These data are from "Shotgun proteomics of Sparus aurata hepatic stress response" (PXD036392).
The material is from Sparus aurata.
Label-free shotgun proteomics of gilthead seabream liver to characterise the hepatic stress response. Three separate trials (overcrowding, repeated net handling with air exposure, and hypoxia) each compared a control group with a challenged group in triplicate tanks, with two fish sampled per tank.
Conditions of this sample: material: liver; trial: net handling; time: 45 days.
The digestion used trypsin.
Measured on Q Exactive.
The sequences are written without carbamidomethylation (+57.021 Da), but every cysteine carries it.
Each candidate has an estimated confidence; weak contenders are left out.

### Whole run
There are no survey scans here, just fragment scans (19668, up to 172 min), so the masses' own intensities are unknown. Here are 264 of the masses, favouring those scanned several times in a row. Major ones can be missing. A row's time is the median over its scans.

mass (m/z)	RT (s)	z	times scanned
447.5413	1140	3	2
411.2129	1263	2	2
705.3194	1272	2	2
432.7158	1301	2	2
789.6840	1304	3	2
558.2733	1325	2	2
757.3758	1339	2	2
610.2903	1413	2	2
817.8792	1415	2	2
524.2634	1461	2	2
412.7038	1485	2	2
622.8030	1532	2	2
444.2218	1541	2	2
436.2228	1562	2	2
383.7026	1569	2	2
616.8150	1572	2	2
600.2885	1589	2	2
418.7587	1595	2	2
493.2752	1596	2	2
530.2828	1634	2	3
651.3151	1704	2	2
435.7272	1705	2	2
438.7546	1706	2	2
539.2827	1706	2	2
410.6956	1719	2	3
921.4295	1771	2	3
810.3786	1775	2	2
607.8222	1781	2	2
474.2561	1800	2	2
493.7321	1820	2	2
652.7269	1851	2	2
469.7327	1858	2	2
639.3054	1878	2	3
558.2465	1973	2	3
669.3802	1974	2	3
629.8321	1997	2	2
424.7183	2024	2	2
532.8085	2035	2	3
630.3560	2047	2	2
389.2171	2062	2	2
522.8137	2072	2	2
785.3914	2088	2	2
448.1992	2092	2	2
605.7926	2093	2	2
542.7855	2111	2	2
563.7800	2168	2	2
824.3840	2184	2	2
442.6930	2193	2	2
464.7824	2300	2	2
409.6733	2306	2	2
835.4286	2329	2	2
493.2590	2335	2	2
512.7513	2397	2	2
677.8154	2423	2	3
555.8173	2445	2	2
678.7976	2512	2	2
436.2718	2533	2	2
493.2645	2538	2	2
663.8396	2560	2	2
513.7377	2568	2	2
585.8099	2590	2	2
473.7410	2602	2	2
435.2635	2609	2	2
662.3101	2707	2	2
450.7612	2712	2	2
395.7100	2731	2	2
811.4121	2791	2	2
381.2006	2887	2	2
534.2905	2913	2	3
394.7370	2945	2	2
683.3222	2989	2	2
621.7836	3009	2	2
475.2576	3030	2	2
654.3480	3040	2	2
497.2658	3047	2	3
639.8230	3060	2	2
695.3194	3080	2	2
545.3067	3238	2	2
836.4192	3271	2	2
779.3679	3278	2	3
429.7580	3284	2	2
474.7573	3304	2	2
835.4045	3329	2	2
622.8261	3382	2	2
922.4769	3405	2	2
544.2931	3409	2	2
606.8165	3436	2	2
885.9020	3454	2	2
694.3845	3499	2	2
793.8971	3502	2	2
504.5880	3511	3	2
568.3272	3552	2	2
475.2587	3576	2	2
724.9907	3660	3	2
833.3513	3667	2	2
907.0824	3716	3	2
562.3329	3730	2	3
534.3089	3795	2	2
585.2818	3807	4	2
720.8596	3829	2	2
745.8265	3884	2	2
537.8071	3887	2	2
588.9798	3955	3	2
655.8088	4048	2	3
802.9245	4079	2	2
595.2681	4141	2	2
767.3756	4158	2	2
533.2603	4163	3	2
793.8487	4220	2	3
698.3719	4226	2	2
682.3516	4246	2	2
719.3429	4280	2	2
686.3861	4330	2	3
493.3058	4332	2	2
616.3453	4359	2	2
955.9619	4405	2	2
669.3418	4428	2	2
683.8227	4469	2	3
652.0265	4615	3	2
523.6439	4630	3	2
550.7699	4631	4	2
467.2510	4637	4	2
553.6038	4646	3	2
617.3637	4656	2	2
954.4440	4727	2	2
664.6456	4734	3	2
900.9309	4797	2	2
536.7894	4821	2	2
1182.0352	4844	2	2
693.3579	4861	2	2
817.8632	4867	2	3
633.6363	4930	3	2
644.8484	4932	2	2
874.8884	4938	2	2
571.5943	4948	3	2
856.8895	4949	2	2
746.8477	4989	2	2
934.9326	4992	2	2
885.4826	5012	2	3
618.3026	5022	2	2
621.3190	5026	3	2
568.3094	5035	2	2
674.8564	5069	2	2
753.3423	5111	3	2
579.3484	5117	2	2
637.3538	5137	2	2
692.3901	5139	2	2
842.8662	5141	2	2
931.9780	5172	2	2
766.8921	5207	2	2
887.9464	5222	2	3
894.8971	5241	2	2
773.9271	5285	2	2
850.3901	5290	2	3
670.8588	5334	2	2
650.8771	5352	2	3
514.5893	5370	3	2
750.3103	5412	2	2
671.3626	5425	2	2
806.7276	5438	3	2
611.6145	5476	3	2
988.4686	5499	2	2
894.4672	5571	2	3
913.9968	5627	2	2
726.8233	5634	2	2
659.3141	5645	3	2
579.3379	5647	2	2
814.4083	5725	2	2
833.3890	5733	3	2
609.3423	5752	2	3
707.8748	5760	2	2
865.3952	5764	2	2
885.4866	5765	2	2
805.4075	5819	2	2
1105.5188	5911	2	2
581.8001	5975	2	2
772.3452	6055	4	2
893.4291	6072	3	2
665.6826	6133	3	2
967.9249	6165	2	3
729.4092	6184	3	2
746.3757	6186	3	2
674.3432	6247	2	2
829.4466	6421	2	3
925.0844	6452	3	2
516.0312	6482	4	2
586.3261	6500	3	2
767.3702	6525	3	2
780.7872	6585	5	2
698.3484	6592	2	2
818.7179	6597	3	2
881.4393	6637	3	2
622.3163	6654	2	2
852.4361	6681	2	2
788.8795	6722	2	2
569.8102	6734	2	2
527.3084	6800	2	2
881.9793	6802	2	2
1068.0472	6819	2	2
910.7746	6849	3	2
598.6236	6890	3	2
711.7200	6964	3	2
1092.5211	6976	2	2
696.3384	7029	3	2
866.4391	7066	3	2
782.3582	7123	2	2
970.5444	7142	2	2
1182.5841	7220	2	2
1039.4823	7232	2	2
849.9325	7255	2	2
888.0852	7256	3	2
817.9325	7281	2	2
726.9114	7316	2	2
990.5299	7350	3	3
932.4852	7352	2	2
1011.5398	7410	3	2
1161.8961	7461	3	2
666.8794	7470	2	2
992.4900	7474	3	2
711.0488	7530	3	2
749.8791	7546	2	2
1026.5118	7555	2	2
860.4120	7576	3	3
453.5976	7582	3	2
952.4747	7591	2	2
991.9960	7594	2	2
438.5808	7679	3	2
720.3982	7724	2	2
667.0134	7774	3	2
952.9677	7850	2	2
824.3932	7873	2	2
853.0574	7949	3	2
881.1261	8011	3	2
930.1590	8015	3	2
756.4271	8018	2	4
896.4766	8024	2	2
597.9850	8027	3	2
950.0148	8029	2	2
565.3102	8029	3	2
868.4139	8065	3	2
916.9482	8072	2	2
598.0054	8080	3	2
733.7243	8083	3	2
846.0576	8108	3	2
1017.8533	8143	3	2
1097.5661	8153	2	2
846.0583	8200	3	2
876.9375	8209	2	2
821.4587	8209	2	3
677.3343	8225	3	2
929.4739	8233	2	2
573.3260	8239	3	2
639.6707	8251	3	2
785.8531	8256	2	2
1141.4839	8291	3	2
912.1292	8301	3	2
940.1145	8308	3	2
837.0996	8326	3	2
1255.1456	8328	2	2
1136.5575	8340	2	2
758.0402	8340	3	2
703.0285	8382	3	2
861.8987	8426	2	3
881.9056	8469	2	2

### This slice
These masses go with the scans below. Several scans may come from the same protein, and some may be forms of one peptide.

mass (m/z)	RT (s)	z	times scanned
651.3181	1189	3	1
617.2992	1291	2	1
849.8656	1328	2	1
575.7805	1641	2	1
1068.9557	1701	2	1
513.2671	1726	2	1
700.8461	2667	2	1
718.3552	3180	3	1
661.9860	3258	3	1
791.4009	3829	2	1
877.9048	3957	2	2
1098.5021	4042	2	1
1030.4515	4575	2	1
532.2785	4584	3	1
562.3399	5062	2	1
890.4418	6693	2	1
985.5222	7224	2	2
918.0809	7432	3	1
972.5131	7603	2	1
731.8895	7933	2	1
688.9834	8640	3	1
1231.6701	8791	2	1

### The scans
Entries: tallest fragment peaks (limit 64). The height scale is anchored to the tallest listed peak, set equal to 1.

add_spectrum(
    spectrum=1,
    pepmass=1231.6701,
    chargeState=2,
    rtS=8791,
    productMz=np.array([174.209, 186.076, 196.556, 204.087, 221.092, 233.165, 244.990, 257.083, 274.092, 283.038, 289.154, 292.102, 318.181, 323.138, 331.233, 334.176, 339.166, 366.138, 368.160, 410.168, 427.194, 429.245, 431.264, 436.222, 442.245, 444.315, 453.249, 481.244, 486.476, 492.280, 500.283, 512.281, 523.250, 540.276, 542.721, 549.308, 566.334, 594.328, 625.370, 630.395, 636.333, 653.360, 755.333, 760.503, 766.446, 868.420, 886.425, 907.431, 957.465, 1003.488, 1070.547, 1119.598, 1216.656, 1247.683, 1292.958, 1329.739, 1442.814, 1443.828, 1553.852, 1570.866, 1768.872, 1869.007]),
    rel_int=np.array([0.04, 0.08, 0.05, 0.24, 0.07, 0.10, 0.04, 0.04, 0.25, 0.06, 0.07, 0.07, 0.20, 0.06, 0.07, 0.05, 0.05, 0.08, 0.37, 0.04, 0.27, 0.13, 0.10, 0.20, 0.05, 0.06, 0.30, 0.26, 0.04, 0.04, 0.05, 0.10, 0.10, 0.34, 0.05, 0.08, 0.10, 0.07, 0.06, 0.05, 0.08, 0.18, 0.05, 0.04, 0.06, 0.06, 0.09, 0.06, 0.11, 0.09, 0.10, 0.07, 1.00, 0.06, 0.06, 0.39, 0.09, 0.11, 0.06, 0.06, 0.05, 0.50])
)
Sequences that fit:
#1 YGFILPSNQIIPTASETWLALK (0.99)
Peak identities:
331.233,y3
444.315,y4
630.395,y5
1119.598,y10
1216.656,y11
1329.739,y12
1442.814,y13
1570.866,y14
1869.007,y17
221.092,b2
368.160,b3
481.244,b4
594.328,b5
1553.852,y14-NH3
1003.488,b9-NH3
453.249,a4
566.334,a5
318.181,internal-GFI
427.194,internal-PSNQ
431.264,internal-GFIL
540.276,internal-PSNQI
653.360,internal-PSNQII
1443.828,y13 isotope

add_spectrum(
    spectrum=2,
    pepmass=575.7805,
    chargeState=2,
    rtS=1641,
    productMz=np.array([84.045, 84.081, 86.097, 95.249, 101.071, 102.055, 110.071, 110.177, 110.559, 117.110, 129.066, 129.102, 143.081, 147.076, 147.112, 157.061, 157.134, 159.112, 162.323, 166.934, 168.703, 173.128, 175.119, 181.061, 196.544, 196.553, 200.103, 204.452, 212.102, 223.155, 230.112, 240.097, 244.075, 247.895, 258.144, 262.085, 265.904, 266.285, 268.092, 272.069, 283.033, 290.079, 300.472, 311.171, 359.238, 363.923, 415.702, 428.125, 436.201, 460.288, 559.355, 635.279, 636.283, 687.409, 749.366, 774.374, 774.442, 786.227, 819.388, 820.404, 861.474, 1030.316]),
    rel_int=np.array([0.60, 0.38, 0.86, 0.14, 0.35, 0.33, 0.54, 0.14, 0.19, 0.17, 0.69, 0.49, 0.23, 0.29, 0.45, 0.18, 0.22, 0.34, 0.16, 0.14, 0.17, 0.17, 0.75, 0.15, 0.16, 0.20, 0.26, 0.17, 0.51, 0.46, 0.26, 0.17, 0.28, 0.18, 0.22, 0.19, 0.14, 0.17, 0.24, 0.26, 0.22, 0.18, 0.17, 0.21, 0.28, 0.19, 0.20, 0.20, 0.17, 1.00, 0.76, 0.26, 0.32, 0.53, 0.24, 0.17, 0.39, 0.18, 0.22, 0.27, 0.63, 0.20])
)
Sequences that fit:
#1 ECSSQVTALR (0.99)
Peak identities:
175.119,y1
359.238,y3
460.288,y4
559.355,y5
687.409,y6
774.442,y7
861.474,y8
290.079,b2
272.069,b2-H2O
102.055,a1
262.085,a2
84.045,imm(E-H2O)
86.097,imm(L/I)
101.071,imm(Q)

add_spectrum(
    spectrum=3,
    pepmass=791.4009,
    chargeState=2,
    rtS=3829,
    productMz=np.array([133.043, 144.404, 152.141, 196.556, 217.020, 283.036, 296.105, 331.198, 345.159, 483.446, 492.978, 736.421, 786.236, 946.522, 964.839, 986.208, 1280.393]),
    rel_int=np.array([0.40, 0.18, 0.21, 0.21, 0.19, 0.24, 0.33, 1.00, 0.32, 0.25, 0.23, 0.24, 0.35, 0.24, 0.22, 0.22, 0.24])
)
Sequences that fit:
#1 ALCYQLSTSQVPSK (0.60)
Peak identities:
331.198,y3
946.522,y9
345.159,b3
133.043,imm(C(cam))

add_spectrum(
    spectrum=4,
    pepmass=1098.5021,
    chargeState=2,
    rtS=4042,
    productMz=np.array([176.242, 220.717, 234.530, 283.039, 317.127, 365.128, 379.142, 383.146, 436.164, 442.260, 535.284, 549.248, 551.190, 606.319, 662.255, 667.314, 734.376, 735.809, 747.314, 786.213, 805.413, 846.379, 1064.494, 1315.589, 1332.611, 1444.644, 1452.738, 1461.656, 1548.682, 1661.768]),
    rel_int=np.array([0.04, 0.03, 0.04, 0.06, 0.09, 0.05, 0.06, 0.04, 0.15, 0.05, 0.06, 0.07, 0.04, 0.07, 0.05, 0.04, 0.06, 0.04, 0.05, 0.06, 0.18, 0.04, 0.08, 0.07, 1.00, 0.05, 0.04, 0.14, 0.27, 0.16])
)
Sequences that fit:
#1 VGCFALSEPGNGSDAGAASTTAR (0.90)
Peak identities:
535.284,y5
606.319,y6
734.376,y8
805.413,y9
1064.494,y12
1332.611,y15
1461.656,y16
1548.682,y17
1661.768,y18
317.127,b3
1315.589,y15-NH3
846.379,b8-H2O
365.128,internal-GCF
379.142,internal-CFA
436.164,internal-GCFA

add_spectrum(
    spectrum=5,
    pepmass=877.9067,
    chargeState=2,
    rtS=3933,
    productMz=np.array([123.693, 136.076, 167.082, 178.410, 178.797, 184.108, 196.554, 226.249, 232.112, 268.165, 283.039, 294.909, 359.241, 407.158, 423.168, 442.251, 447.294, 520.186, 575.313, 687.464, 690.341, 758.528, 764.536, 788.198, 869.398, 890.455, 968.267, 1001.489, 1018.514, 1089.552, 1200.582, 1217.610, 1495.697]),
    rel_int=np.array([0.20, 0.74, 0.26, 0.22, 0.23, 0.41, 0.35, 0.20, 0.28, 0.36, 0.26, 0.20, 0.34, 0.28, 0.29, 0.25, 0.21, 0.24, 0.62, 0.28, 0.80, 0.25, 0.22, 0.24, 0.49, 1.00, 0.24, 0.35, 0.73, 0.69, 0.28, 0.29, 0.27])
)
Sequences that fit:
#1 QMYDQAQTVDTDALR (0.99)
Peak identities:
359.241,y3
575.313,y5
690.341,y6
890.455,y8
1018.514,y9
1089.552,y10
1217.610,y11
1495.697,y13
423.168,b3
1001.489,y9-NH3
1200.582,y11-NH3
520.186,b4-H2O
232.112,a2
869.398,parent-NH3++
407.158,internal-YDQ
136.076,imm(Y)

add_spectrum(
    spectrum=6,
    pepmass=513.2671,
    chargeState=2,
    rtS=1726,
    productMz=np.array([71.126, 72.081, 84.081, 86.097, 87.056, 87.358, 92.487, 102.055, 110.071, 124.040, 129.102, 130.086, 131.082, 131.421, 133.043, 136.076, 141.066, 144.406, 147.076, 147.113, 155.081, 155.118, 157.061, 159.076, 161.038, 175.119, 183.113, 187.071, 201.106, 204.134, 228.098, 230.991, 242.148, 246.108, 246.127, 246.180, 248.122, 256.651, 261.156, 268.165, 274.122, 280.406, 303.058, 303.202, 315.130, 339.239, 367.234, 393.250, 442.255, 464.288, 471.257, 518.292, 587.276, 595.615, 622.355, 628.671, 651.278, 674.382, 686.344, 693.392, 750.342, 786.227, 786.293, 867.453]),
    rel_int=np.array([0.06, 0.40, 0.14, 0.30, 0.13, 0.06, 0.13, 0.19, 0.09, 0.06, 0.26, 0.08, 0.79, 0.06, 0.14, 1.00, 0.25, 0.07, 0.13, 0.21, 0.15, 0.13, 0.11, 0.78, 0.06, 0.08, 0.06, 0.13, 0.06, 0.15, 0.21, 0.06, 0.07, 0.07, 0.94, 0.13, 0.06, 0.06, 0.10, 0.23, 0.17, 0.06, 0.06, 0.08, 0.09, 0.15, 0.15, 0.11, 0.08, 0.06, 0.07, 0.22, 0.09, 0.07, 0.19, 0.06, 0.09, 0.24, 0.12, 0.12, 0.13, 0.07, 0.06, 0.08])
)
Sequences that fit:
#1 SASSASAAFVK (0.99)
Peak identities:
147.113,y1
246.180,y2
393.250,y3
464.288,y4
268.165,y5++
622.355,y6
693.392,y7
867.453,y9
159.076,b2
246.108,b3
129.102,y1-H2O
130.086,y1-NH3
518.292,y5-NH3
141.066,b2-H2O
228.098,b3-H2O
315.130,b4-H2O
131.082,a2
72.081,imm(V)
84.081,imm(K-NH3)

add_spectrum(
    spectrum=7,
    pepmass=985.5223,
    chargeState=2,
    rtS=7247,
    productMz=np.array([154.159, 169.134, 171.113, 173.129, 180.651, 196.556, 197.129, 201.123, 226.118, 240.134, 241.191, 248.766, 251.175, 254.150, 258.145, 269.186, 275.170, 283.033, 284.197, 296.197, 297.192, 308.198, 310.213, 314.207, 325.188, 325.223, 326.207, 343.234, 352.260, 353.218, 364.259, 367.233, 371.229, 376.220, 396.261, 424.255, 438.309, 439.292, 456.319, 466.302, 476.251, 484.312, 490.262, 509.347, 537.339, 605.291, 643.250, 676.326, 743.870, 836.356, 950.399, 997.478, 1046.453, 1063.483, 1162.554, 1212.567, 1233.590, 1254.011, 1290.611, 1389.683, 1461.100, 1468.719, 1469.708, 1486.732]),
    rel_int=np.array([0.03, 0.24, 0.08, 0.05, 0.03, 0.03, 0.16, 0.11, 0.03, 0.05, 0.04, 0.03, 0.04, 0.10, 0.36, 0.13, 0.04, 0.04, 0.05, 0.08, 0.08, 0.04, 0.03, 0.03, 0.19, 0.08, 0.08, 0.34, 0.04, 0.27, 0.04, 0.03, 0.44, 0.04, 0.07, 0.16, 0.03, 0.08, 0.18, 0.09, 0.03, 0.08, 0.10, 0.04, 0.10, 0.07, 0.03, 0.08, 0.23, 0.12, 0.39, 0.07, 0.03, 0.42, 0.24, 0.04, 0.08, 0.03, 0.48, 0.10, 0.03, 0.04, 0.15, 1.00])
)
Sequences that fit:
#1 ISLGLPVGAVINCADNTGAK (0.99)
Peak identities:
275.170,y3
376.220,y4
490.262,y5
605.291,y6
676.326,y7
836.356,y8
950.399,y9
1063.483,y10
1162.554,y11
1233.590,y12
1290.611,y13
1389.683,y14
1486.732,y15
743.870,y15++
201.123,b2
314.207,b3
371.229,b4
484.312,b5
258.145,y3-NH3
1046.453,y10-NH3
1468.719,y15-H2O
1469.708,y15-NH3
296.197,b3-H2O
353.218,b4-H2O
466.302,b5-H2O
173.129,a2
343.234,a4
456.319,a5
169.134,internal-PV-CO
171.113,internal-LG
197.129,internal-PV
254.150,internal-PVG
284.197,internal-LGL
310.213,internal-LPV
325.188,internal-PVGA
367.233,internal-GLPV
424.255,internal-PVGAV
537.339,internal-PVGAVI

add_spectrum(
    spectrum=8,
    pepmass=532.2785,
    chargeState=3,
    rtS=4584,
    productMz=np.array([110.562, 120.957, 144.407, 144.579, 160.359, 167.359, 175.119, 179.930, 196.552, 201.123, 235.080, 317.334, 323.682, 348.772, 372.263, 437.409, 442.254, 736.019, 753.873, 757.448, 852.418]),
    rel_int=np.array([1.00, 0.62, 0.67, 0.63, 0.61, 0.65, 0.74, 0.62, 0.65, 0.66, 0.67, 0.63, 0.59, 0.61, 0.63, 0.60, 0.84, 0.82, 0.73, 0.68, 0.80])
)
Sequences that fit: no reliable match

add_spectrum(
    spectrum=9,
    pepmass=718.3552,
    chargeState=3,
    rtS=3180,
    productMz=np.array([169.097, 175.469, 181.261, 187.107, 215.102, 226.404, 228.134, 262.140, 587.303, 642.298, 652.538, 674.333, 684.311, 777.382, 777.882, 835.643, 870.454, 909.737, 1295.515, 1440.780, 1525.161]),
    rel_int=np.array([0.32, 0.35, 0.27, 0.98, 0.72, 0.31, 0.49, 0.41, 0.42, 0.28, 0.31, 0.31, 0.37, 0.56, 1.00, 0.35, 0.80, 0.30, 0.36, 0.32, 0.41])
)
Sequences that fit:
#1 DVVQSAPAYGSAHPVSPEVDK (0.90)
Peak identities:
262.140,y2
587.303,y5
674.333,y6
870.454,y8
777.382,y15++
215.102,b2
642.298,b13++
187.107,a2
169.097,internal-AP
228.134,internal-VQ
777.882,y15++ isotope

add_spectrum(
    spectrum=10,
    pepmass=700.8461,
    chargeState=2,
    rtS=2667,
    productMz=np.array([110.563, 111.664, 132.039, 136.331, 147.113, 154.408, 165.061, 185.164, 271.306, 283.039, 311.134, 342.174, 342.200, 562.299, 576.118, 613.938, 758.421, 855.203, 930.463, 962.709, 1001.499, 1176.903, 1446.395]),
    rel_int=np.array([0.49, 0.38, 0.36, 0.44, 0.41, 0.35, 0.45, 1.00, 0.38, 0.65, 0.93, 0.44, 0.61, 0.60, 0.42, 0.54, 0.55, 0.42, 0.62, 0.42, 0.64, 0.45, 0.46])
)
Sequences that fit:
#1 EAQAAGDPVACAIK (0.90)
Peak identities:
147.113,y1
562.299,y5
758.421,y7
930.463,y9
1001.499,y10
311.134,b3-H2O
342.174,internal-AQAA

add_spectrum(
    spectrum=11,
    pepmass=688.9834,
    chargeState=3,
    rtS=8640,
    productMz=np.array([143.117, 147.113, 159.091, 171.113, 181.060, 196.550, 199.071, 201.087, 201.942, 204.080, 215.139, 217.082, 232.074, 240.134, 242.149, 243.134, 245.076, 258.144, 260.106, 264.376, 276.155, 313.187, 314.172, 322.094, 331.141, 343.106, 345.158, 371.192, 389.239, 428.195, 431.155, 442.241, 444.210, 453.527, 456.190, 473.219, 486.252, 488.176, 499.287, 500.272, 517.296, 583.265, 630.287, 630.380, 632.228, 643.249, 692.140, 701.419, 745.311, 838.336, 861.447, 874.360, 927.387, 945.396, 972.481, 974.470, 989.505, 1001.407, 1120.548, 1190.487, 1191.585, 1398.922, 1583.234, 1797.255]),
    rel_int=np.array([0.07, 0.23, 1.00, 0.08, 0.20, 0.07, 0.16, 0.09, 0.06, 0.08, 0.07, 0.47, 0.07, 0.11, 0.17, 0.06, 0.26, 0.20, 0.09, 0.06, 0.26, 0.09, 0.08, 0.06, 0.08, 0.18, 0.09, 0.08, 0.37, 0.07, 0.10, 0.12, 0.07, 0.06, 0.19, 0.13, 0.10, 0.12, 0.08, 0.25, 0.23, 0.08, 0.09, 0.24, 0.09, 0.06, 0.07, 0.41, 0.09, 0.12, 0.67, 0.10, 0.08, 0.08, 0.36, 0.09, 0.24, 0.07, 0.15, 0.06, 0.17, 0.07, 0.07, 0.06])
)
Sequences that fit:
#1 DEWGSGLEAMQCALQLEK (0.99)
Peak identities:
147.113,y1
276.155,y2
389.239,y3
517.296,y4
630.380,y5
701.419,y6
861.447,y7
989.505,y8
1120.548,y9
1191.585,y10
245.076,b2
431.155,b3
488.176,b4
632.228,b6
745.311,b7
874.360,b8
945.396,b9
258.144,y2-H2O
499.287,y4-H2O
500.272,y4-NH3
972.481,y8-NH3
486.252,y8-H2O++
927.387,b9-H2O
217.082,a2
143.117,internal-GL-CO
171.113,internal-GL
201.087,internal-EA
204.080,internal-CA-CO
215.139,internal-LE-CO
232.074,internal-CA
242.149,internal-LQ
243.134,internal-LE
260.106,internal-MQ
313.187,internal-ALQ
314.172,internal-LEA
331.141,internal-WGS
345.158,internal-CAL
371.192,internal-QLE
473.219,internal-QCAL
159.091,imm(W)

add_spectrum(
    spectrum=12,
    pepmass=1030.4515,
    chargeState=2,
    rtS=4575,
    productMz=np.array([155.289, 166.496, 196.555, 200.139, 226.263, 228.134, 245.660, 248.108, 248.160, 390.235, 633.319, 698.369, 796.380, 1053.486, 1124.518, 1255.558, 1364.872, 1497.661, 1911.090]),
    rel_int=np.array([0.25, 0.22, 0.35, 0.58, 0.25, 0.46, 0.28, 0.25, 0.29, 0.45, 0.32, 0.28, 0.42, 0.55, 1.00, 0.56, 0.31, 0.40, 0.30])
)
Sequences that fit:
#1 NLDGYNQMAEQYNEAATK (0.99)
Peak identities:
248.160,y2
390.235,y4
633.319,y6
796.380,y7
1053.486,y9
1124.518,y10
1255.558,y11
1497.661,y13
228.134,b2
200.139,a2

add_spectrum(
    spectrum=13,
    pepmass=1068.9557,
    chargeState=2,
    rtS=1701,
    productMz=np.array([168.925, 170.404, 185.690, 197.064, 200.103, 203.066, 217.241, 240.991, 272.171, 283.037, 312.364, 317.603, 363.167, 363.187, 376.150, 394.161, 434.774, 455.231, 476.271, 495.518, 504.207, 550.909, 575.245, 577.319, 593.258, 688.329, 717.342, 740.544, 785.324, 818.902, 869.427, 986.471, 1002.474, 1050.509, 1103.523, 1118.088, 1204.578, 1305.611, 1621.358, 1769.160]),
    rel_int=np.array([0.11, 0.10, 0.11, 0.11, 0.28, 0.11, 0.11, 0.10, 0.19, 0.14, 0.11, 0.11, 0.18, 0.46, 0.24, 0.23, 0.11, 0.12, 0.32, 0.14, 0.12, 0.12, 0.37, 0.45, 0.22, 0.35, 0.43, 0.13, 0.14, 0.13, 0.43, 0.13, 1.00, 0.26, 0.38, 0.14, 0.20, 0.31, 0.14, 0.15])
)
Sequences that fit:
#1 EAADSDGDATTTPSTPSAEDAK (0.60)
Peak identities:
717.342,y7
1002.474,y10
1103.523,y11
1204.578,y12
1305.611,y13

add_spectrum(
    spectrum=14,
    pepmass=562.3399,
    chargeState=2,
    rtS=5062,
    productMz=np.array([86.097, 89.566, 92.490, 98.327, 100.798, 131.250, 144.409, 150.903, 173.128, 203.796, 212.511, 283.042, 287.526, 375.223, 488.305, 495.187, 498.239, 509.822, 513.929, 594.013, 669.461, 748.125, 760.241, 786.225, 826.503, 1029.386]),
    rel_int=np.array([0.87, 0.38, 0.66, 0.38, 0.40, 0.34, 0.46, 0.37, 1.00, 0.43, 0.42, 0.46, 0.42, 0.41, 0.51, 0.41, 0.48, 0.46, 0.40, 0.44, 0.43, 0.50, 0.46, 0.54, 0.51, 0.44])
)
Sequences that fit:
#1 SIPGPAIIIDK (0.90)
Peak identities:
375.223,y3
488.305,y4
826.503,y8
509.822,y10-H2O++
173.128,a2
86.097,imm(L/I)

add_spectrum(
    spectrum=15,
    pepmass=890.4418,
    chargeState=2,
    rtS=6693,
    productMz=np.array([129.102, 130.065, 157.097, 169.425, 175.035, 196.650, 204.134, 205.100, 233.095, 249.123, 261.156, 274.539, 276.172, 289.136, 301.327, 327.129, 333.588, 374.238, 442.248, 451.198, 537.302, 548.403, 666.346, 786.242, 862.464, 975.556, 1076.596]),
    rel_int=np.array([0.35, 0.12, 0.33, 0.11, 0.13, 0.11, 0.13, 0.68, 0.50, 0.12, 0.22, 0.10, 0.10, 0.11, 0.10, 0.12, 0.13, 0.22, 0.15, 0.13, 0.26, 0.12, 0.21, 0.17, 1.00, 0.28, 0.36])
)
Sequences that fit:
#1 TMIDNETLPVEYLGGK (0.99)
Peak identities:
204.134,y2
261.156,y3
374.238,y4
537.302,y5
666.346,y6
862.464,y8
975.556,y9
1076.596,y10
233.095,b2
129.102,y1-H2O
205.100,a2

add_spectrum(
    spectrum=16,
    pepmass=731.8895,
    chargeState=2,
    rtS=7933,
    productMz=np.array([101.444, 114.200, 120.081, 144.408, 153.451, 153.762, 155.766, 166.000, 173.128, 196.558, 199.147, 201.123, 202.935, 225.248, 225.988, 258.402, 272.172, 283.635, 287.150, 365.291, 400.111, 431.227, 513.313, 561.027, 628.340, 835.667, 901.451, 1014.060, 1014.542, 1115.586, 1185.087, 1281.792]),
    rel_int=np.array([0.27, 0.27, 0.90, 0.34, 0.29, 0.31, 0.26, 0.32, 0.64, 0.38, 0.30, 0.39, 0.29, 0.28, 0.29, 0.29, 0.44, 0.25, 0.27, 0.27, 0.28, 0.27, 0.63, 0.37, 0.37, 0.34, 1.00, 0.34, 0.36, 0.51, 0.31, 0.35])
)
Sequences that fit:
#1 SIFTLCLDGAIPR (0.99)
Peak identities:
272.172,y2
513.313,y5
628.340,y6
901.451,y8
1014.542,y9
1115.586,y10
201.123,b2
431.227,b4-H2O
173.128,a2
120.081,imm(F)

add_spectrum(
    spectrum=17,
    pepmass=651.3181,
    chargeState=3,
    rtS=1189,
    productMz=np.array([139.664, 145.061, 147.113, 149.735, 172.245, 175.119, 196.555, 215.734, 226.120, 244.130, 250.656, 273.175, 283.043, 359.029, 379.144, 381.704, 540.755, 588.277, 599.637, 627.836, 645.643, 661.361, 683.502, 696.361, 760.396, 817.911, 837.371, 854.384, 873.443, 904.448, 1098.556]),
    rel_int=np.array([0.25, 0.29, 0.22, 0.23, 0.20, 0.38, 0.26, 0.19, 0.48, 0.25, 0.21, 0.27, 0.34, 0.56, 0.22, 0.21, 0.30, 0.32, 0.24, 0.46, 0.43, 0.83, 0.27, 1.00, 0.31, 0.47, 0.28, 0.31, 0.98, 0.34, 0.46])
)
Sequences that fit:
#1 SGSSNQHRPQPDGASSALR (0.90)
Peak identities:
175.119,y1
661.361,y7
873.443,y9
1098.556,y11
627.836,y12++
696.361,y13++
760.396,y14++
904.448,y17++
145.061,b2
854.384,b8
837.371,b8-NH3
645.643,parent-NH3+++
226.120,internal-PQ

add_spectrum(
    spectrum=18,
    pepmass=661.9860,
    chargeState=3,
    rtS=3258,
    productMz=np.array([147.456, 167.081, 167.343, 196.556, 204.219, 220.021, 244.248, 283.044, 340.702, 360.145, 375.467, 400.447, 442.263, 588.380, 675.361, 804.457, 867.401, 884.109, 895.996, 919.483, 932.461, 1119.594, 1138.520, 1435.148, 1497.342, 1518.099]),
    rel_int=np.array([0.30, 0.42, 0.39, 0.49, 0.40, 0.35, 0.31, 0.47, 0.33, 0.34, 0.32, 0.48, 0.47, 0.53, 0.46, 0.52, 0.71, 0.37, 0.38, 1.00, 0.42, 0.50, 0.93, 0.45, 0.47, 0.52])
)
Relative to scan 5, this peptide measures about 229.14 Da heavier. Shifted by that mass: scan 5's y3 to 588.380 (y5 here), y5 to 804.457 (y7 here), y6 to 919.483 (y8 here), y8 to 1119.594 (y10 here).
Sequences that fit:
#1 QMYDQAQTVDTDALRTK (0.90)
Peak identities:
588.380,y5
804.457,y7
919.483,y8
1119.594,y10

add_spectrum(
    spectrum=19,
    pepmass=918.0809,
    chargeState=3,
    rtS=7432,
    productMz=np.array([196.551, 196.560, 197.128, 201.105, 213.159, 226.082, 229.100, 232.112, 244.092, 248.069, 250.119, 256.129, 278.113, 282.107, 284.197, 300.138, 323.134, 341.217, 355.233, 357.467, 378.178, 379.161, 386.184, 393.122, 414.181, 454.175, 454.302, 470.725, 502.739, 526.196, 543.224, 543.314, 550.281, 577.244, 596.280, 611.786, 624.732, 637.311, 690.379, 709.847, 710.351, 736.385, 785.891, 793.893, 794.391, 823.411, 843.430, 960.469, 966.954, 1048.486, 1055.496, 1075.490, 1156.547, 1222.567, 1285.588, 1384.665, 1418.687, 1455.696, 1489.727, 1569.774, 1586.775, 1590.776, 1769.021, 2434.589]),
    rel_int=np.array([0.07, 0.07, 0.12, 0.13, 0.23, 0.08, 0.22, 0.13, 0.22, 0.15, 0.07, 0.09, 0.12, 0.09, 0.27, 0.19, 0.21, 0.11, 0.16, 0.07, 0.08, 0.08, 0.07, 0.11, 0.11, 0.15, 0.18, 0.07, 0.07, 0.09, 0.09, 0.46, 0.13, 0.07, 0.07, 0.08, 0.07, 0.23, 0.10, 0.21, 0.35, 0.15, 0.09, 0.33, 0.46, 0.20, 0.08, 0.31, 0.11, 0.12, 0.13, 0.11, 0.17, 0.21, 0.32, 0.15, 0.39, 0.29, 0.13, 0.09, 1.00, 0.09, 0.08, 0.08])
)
Sequences that fit:
#1 ENPMANYSCVPAPVFDHSVSPFMR (0.99)
Peak identities:
550.281,y4
637.311,y5
736.385,y6
823.411,y7
960.469,y8
1075.490,y9
1222.567,y10
611.786,y10++
1418.687,y12
709.847,y12++
1489.727,y13
1586.775,y14
793.893,y14++
843.430,y15++
966.954,y17++
1048.486,y18++
244.092,b2
543.224,b5
226.082,b2-H2O
323.134,b3-H2O
454.175,b4-H2O
526.196,b5-NH3
197.128,internal-VP
201.105,internal-PM-CO
229.100,internal-PM
248.069,internal-SC
250.119,internal-NY-CO
278.113,internal-NY
300.138,internal-PMA
414.181,internal-NPMA
577.244,internal-PMANY
596.280,internal-PVFDH
710.351,y12++ isotope
794.391,y14++ isotope

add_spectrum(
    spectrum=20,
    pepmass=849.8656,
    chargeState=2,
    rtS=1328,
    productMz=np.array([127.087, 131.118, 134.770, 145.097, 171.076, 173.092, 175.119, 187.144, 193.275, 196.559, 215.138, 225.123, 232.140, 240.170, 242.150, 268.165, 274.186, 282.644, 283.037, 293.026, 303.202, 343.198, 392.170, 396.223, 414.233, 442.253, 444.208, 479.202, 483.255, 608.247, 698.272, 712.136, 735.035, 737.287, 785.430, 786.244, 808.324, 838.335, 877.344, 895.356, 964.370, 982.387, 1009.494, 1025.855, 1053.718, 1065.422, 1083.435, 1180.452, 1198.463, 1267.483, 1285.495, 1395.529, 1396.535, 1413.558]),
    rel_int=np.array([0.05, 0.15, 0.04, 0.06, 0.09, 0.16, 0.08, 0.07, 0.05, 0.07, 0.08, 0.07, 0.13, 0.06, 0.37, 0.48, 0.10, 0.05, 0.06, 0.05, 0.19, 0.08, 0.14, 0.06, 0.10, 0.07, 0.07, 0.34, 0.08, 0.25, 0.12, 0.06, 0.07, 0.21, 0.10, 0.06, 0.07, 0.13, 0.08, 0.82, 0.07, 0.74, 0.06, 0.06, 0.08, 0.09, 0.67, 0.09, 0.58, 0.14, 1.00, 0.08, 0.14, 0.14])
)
Sequences that fit:
#1 ATLQSDTSGTEESCGR (0.99)
Peak identities:
175.119,y1
232.140,y2
392.170,y3
479.202,y4
608.247,y5
737.287,y6
838.335,y7
895.356,y8
982.387,y9
1083.435,y10
1198.463,y11
1285.495,y12
1413.558,y13
173.092,b2
414.233,b4
877.344,y8-H2O
964.370,y9-H2O
1065.422,y10-H2O
1180.452,y11-H2O
1267.483,y12-H2O
1396.535,y13-NH3
698.272,y13-H2O++
268.165,b3-H2O
396.223,b4-H2O
483.255,b5-H2O
145.097,a2
187.144,internal-TL-CO
215.138,internal-TL
242.150,internal-LQ
343.198,internal-TLQ
444.208,internal-LQSD

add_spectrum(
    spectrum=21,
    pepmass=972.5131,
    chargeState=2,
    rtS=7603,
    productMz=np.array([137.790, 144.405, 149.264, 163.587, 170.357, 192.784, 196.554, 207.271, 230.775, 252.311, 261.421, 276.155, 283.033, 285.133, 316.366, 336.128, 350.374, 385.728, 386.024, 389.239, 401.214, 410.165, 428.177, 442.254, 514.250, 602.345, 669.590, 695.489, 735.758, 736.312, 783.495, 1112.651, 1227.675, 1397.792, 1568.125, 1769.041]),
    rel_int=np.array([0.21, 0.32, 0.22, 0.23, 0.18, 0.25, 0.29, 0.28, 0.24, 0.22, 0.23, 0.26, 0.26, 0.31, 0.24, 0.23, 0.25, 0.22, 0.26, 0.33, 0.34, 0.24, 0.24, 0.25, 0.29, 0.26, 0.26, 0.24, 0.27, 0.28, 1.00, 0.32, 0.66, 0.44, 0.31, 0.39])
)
Sequences that fit:
#1 ESAGTTGLDDLTPALIIEK (0.90)
Peak identities:
276.155,y2
389.239,y3
783.495,y7
1112.651,y10
1227.675,y11
1397.792,y13
428.177,b5-H2O

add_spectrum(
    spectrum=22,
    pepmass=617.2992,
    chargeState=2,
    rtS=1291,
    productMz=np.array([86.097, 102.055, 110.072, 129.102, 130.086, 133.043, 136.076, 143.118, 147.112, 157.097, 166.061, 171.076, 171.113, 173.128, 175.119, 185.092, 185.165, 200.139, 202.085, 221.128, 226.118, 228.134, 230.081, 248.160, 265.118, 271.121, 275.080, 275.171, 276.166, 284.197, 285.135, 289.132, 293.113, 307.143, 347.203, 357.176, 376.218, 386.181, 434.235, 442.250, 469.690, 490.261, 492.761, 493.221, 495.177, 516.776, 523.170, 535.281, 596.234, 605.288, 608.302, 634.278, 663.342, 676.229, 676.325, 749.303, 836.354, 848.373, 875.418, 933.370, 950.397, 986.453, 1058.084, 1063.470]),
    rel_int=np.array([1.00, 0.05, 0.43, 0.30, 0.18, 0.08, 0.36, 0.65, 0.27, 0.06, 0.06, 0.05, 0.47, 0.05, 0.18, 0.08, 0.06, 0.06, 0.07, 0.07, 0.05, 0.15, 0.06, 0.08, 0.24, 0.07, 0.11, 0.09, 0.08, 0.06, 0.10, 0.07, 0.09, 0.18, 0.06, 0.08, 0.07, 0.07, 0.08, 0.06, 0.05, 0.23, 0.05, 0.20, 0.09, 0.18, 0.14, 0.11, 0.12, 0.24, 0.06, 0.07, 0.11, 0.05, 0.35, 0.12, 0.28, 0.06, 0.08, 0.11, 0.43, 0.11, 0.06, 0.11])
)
Compared with scan 7, the neutral mass is about 736.45 Da lighter. The peaks in common include scan 7's y3, y4, y5, y6, y7, y8 and y9.
Sequences that fit:
#1 AVINCADNTGAK (0.99)
Peak identities:
147.112,y1
275.171,y3
376.218,y4
490.261,y5
605.288,y6
676.325,y7
836.354,y8
950.397,y9
171.113,b2
284.197,b3
129.102,y1-H2O
130.086,y1-NH3
200.139,y2-H2O
933.370,y9-NH3
143.118,a2
228.134,internal-IN
275.080,internal-NC
86.097,imm(L/I)
133.043,imm(C(cam))

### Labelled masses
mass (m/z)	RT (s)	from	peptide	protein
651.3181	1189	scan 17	SGSSNQHRPQPDGASSALR	LLGL2
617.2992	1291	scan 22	AVINCADNTGAK	RPL23
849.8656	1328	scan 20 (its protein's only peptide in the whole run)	ATLQSDTSGTEESCGR	C-type lectin domain family 4 member A-like (A0A671UA52) (rests on one peptide)
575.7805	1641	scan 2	ECSSQVTALR	adssl
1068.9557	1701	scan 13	EAADSDGDATTTPSTPSAEDAK (uncertain)	dkc1, if the peptide is right
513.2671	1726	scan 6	SASSASAAFVK	CRAT
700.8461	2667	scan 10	EAQAAGDPVACAIK	NEMF
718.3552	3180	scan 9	DVVQSAPAYGSAHPVSPEVDK	PPA2
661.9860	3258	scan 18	QMYDQAQTVDTDALRTK	apoa1
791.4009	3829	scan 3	ALCYQLSTSQVPSK (uncertain)	CRAT, if the peptide is right
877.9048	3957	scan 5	QMYDQAQTVDTDALR	apoa1
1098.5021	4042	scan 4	VGCFALSEPGNGSDAGAASTTAR	ACADS
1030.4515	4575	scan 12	NLDGYNQMAEQYNEAATK	chchd6
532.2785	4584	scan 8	not assigned	-
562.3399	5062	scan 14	SIPGPAIIIDK	OPLAH
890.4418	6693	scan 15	TMIDNETLPVEYLGGK	CRAT
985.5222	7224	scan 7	ISLGLPVGAVINCADNTGAK	RPL23
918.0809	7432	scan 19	ENPMANYSCVPAPVFDHSVSPFMR	SULT1C4
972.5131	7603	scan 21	ESAGTTGLDDLTPALIIEK	chchd6
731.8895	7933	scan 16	SIFTLCLDGAIPR	CRAT
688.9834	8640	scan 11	DEWGSGLEAMQCALQLEK	Ferritin (A0A671X9N9)
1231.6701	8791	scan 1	YGFILPSNQIIPTASETWLALK	CPA2

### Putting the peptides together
- Scans 5 and 18: 2 peptides of Apolipoprotein A-I (apoa1, O42175). These scans cover residues 218-234 of its 260 residues.
- Scans 6, 15 and 16: 3 peptides of Carnitine O-acetyltransferase (CRAT, A0A671VCC0). These scans cover residues 162-177, 292-304 and 480-490 of its 636 residues. Scan 3 may belong here too.
- Scans 7 and 22: 2 peptides of Large ribosomal subunit protein uL14 (RPL23, A0A671UMH9). These scans cover residues 20-39 of its 144 residues.
- Scans 12 and 21: 2 peptides of Coiled-coil-helix-coiled-coil-helix domain containing 6b (chchd6, A0A671XLW3). These scans cover residues 101-119 and 168-185 of its 242 residues.